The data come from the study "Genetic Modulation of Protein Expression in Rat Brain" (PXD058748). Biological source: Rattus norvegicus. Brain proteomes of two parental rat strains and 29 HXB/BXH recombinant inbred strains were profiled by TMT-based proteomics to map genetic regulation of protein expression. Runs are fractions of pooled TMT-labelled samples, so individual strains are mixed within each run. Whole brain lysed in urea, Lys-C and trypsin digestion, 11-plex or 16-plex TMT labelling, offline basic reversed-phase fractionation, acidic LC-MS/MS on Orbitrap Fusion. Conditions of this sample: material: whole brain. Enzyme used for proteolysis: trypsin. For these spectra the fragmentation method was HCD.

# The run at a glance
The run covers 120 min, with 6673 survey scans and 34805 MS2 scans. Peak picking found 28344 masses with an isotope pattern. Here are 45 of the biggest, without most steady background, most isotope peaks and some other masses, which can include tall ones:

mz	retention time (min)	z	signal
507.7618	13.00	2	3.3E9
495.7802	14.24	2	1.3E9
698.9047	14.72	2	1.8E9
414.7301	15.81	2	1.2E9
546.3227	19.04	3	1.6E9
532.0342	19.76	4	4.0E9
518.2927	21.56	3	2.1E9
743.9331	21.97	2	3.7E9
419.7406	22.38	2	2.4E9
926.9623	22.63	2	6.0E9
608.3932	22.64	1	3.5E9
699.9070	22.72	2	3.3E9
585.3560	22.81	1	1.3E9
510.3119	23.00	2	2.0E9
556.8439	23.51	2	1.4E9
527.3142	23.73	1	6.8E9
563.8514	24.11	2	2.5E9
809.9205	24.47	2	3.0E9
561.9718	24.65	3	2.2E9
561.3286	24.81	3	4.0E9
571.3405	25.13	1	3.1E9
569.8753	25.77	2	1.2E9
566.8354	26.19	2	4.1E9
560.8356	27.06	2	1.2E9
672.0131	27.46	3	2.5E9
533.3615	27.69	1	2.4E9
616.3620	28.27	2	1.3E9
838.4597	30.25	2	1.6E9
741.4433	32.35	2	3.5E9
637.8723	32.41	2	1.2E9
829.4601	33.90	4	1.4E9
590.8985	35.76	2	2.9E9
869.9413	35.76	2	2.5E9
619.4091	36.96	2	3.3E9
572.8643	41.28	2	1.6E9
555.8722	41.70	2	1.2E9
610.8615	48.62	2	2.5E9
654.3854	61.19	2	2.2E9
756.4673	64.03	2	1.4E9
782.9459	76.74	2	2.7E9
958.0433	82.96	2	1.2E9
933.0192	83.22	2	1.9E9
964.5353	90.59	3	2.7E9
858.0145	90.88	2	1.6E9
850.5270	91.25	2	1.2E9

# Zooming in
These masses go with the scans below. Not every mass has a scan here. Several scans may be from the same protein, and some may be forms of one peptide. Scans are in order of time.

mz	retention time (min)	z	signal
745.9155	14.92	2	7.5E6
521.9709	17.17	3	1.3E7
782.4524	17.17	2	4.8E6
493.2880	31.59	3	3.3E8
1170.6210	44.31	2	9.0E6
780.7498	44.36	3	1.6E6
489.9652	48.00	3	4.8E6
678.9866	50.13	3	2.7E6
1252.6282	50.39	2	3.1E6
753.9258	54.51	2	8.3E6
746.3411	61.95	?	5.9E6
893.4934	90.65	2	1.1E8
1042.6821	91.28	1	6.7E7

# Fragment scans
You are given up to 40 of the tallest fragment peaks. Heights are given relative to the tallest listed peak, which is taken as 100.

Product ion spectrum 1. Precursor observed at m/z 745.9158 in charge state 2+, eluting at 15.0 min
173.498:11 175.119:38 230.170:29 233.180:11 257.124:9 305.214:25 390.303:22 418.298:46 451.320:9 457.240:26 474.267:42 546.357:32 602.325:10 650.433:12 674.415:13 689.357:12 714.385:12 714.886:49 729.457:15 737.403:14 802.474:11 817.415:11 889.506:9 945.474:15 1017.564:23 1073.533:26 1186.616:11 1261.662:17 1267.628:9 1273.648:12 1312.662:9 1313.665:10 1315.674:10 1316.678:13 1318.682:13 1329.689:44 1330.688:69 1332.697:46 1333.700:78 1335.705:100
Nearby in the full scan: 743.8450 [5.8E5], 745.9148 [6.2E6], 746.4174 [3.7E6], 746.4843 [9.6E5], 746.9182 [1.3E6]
What it could be:
1) [TMTpro]-LQQQSQPTTR (confidence 0.99)
From: Protein bassoon (Bsn, O88778)
Ions assigned: 175.119 y1 | 305.214 tag ion | 390.303 a1 | 418.298 b1 | 457.240 y4-NH3 | 474.267 y4 | 546.357 b2 | 602.325 y5 | 674.415 b3 | 689.357 y6 | 737.403 precursor-NH3^2+ | 802.474 b4 | 817.415 y7 | 889.506 b5 | 945.474 y8 | 1017.564 b6 | 1073.533 y9

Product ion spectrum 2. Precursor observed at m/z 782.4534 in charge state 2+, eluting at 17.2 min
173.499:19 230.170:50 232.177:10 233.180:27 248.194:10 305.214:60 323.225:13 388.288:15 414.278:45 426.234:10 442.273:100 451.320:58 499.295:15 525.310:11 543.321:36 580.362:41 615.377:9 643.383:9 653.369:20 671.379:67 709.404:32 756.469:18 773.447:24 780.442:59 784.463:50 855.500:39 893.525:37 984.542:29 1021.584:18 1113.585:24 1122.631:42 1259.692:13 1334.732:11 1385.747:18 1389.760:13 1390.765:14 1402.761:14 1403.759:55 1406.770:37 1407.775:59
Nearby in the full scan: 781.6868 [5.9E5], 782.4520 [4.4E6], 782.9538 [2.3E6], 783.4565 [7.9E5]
What it could be:
1) [TMTpro]-HTQLAEEK[TMTpro] (confidence 0.99)
From: a variant or close relative of Myosin-11 (Fragments) (Myh11, Q63862)
Ions assigned: 305.214 tag ion | 414.278 a1 | 442.273 b1 | 451.320 y1 | 525.310 b2-H2O | 543.321 b2 | 580.362 y2 | 643.383 a3 | 653.369 b3-H2O | 671.379 b3 | 709.404 y3 | 756.469 a4 | 773.447 precursor-H2O^2+ | 780.442 y4 | 784.463 b4 | 855.500 b5 | 893.525 y5 | 984.542 b6 | 1021.584 y6 | 1113.585 b7 | 1122.631 y7

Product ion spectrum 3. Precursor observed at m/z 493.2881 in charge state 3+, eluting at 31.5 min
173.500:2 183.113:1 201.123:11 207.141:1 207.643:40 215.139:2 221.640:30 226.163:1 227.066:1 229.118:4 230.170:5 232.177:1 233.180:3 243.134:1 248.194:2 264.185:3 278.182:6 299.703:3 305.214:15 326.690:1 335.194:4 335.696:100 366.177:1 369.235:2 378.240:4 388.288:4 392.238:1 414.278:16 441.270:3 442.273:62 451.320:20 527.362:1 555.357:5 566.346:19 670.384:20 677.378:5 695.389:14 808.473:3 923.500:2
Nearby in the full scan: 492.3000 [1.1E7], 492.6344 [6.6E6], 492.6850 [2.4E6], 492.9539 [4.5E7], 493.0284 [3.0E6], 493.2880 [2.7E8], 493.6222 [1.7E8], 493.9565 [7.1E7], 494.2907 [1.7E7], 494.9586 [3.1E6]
What it could be:
1) [TMTpro]-HLDIEDK[TMTpro] (confidence 0.99)
From: Coiled-coil-helix-coiled-coil-helix domain containing 3 (Chchd3, A0A8I6AD55)
Ions assigned: 201.123 int. LD-CO | 215.139 int. IE-CO | 221.640 b1^2+ | 226.163 y1^2+ | 229.118 int. LD | 243.134 int. IE | 278.182 b2^2+ | 305.214 tag ion | 326.690 b3-H2O^2+ | 335.696 b3^2+ | 392.238 b4^2+ | 414.278 a1 | 442.273 b1 | 451.320 y1 | 527.362 a2 | 555.357 b2 | 566.346 y2 | 670.384 b3 | 677.378 y3-H2O | 695.389 y3 | 808.473 y4 | 923.500 y5

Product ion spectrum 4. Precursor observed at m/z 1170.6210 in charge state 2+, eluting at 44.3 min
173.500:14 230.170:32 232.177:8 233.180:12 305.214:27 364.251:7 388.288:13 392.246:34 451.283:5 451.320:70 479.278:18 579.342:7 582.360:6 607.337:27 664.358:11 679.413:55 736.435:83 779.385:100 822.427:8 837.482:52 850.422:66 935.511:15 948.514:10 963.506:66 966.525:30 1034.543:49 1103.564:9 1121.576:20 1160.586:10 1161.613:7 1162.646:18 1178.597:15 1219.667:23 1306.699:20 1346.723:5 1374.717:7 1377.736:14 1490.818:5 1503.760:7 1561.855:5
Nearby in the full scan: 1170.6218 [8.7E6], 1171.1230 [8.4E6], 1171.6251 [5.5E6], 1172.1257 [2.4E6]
What it could be:
1) [TMTpro]-SSQGDALASGPVETGPMK[TMTpro] (confidence 0.99)
From: Serine/threonine-protein kinase mTOR (Mtor, P42346)
Ions assigned: 305.214 tag ion | 364.251 a1 | 392.246 b1 | 451.283 a2 | 451.320 y1 | 479.278 b2 | 579.342 a3 | 582.360 y2 | 607.337 b3 | 664.358 b4 | 679.413 y3 | 736.435 y4 | 779.385 b5 | 822.427 a6 | 837.482 y5 | 850.422 b6 | 935.511 a7 | 948.514 y6-H2O | 963.506 b7 | 966.525 y6 | 1034.543 b8 | 1103.564 b9-H2O | 1121.576 b9 | 1160.586 b10-H2O | 1161.613 precursor-H2O^2+ | 1162.646 y8 | 1178.597 b10 | 1219.667 y9 | 1306.699 y10 | 1346.723 a12 | 1374.717 b12 | 1377.736 y11 | 1490.818 y12 | 1503.760 b13 | 1561.855 y13

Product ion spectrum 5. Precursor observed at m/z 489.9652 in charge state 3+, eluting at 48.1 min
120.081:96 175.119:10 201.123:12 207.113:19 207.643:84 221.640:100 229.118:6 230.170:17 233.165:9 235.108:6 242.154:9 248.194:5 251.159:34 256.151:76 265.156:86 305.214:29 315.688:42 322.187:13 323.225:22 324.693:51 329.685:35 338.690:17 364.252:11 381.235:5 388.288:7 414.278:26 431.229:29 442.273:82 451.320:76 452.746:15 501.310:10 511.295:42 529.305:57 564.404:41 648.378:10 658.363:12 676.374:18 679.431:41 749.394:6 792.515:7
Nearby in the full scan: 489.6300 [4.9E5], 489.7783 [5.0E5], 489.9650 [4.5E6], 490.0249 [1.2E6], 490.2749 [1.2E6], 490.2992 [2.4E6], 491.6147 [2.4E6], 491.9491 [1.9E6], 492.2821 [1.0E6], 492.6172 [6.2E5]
What it could be:
1) [TMTpro]-HSFIDLK[TMTpro] (confidence 0.50)
2) [TMTpro]-HSFLDLK[TMTpro] (confidence 0.50)
Mass alone cannot separate the I and L versions.
From: Zinc finger FYVE domain-containing protein 26 (Zfyve26, D4A8G9)
Ions assigned for the leading candidate: 120.081 imm F | 201.123 int. ID-CO | 207.113 int. SF-CO | 221.640 b1^2+ | 229.118 int. ID | 235.108 int. SF | 256.151 b2-H2O^2+ | 265.156 b2^2+ | 305.214 tag ion | 329.685 b3-H2O^2+ | 338.690 b3^2+ | 414.278 a1 | 442.273 b1 | 451.320 y1 | 452.746 b5^2+ | 501.310 a2 | 511.295 b2-H2O | 529.305 b2 | 564.404 y2 | 648.378 a3 | 658.363 b3-H2O | 676.374 b3 | 679.431 y3 | 792.515 y4

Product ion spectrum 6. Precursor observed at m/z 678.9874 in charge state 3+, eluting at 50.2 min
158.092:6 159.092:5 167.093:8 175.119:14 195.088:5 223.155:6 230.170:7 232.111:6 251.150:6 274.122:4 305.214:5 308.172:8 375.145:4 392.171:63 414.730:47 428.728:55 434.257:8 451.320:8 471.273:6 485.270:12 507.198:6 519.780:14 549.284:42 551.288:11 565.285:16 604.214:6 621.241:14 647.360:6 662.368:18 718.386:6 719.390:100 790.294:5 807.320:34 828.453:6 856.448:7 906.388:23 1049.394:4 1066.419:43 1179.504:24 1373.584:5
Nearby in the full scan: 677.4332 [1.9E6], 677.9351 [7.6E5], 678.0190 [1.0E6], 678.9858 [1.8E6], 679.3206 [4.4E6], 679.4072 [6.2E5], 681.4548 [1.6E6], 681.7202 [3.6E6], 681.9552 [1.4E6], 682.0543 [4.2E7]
What it could be:
1) [TMTpro]-EDLGHLC[Carbamidomethyl]VWNDGC[Carbamidomethyl]R (confidence 0.99)
From: Plexin-D1 (Plxnd1, D4AA77)
Ions assigned: 158.092 y1-NH3 | 159.092 imm W | 167.093 int. GH-CO | 175.119 y1 | 195.088 int. GH | 223.155 int. HL-CO | 251.150 int. HL | 274.122 int. LC[Carbamidomethyl] | 305.214 tag ion | 308.172 int. LGH | 375.145 y3-NH3 | 392.171 y3 | 428.728 b5^2+ | 434.257 b1 | 485.270 b6^2+ | 507.198 y4 | 549.284 b2 | 565.285 b7^2+ | 604.214 y5-NH3 | 621.241 y5 | 662.368 b3 | 719.390 b4 | 790.294 y6-NH3 | 807.320 y6 | 828.453 a5 | 856.448 b5 | 906.388 y7 | 1049.394 y8-NH3 | 1066.419 y8 | 1179.504 y9 | 1373.584 y11

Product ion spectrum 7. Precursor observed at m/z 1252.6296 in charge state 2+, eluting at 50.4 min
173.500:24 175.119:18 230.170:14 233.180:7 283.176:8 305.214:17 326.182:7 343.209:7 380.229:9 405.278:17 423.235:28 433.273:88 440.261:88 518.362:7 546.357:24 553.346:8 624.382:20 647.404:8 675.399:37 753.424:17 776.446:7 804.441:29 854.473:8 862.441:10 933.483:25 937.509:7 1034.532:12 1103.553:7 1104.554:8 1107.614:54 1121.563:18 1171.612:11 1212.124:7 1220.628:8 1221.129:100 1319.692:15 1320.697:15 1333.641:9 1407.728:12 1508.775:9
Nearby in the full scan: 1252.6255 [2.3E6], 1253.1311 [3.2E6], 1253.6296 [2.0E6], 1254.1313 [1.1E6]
What it could be:
1) [TMTpro]-QLEEETSPDGIM[Oxidation]TEALPPAR (confidence 0.99)
From: NADH dehydrogenase [ubiquinone] 1 beta subcomplex subunit 9 (Ndufb9, B5DER0)
Ions assigned: 175.119 y1 | 305.214 tag ion | 326.182 y3-NH3 | 343.209 y3 | 405.278 a1 | 423.235 y4-NH3 | 433.273 b1 | 440.261 y4 | 518.362 a2 | 546.357 b2 | 553.346 y5 | 624.382 y6 | 647.404 a3 | 675.399 b3 | 753.424 y7 | 776.446 a4 | 804.441 b4 | 854.473 y8 | 933.483 b5 | 937.509 y9-CH4SO | 1034.532 b6 | 1103.553 b7-H2O | 1104.554 b7-H2O isotope | 1107.614 y11-CH4SO | 1121.563 b7 | 1171.612 y11 | 1220.628 precursor-CH4SO^2+ | 1319.692 y13-CH4SO | 1320.697 y13-CH4SO isotope | 1333.641 b9

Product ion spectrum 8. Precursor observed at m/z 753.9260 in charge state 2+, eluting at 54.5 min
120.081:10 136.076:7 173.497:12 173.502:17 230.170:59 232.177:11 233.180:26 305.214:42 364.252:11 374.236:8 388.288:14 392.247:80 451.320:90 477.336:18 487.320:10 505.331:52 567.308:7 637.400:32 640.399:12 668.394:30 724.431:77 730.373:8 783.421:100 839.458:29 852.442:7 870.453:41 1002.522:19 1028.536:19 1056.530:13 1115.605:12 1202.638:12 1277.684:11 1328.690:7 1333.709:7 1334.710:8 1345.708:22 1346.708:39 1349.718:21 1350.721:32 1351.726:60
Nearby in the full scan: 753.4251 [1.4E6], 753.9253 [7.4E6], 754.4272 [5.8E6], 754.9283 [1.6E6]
What it could be:
1) [TMTpro]-SLYDSWK[TMTpro] (confidence 0.99)
From: Glutamate carboxypeptidase 2 (Folh1, P70627)
Ions assigned: 136.076 imm Y | 305.214 tag ion | 364.252 a1 | 392.247 b1 | 451.320 y1 | 477.336 a2 | 487.320 b2-H2O | 505.331 b2 | 637.400 y2 | 640.399 a3 | 668.394 b3 | 724.431 y3 | 783.421 b4 | 839.458 y4 | 852.442 b5-H2O | 870.453 b5 | 1002.522 y5 | 1028.536 a6 | 1056.530 b6 | 1115.605 y6

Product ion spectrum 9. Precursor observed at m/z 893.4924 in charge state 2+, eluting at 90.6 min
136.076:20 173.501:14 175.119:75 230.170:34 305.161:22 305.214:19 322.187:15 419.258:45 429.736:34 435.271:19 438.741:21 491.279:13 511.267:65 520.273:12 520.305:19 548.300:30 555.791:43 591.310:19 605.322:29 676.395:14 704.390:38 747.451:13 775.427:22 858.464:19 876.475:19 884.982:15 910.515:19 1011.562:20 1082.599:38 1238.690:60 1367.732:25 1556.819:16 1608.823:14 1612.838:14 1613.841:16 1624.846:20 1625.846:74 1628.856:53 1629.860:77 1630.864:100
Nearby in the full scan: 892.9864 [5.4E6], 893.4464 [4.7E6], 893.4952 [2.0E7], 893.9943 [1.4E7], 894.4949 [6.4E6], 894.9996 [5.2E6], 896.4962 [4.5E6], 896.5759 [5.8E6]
What it could be:
1) [TMTpro]-NEGVATYAAAVLFR (confidence 0.99)
From: Catenin beta-1 (Ctnnb1, Q9WU82)
Ions assigned: 136.076 imm Y | 175.119 y1 | 305.161 y2-NH3 | 305.214 tag ion | 322.187 y2 | 419.258 b1 | 435.271 y3 | 520.305 a2 | 548.300 b2 | 605.322 b3 | 676.395 a4 | 704.390 b4 | 747.451 y7 | 775.427 b5 | 858.464 b6-H2O | 876.475 b6 | 884.982 precursor-NH3^2+ | 910.515 y8 | 1011.562 y9 | 1082.599 y10 | 1238.690 y12 | 1367.732 y13

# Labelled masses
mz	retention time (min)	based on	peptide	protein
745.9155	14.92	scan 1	[TMTpro]-LQQQSQPTTR	Bsn
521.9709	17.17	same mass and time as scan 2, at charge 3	[TMTpro]-HTQLAEEK[TMTpro]	a variant or close relative of Myh11
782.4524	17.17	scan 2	[TMTpro]-HTQLAEEK[TMTpro]	a variant or close relative of Myh11
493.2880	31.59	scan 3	[TMTpro]-HLDIEDK[TMTpro]	Chchd3
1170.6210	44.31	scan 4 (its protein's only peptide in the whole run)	[TMTpro]-SSQGDALASGPVETGPMK[TMTpro]	Mtor (rests on one peptide)
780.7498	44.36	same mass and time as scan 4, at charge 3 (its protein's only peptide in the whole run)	[TMTpro]-SSQGDALASGPVETGPMK[TMTpro]	Mtor (rests on one peptide)
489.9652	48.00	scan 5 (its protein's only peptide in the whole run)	[TMTpro]-HSFIDLK[TMTpro] (I or L uncertain)	Zfyve26 (rests on one peptide)
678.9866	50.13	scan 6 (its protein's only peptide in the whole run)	[TMTpro]-EDLGHLC[Carbamidomethyl]VWNDGC[Carbamidomethyl]R	Plxnd1 (rests on one peptide)
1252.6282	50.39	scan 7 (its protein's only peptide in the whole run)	[TMTpro]-QLEEETSPDGIM[Oxidation]TEALPPAR	Ndufb9 (rests on one peptide)
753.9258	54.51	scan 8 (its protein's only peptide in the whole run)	[TMTpro]-SLYDSWK[TMTpro]	Folh1 (rests on one peptide)
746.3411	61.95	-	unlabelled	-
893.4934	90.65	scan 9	[TMTpro]-NEGVATYAAAVLFR	Ctnnb1
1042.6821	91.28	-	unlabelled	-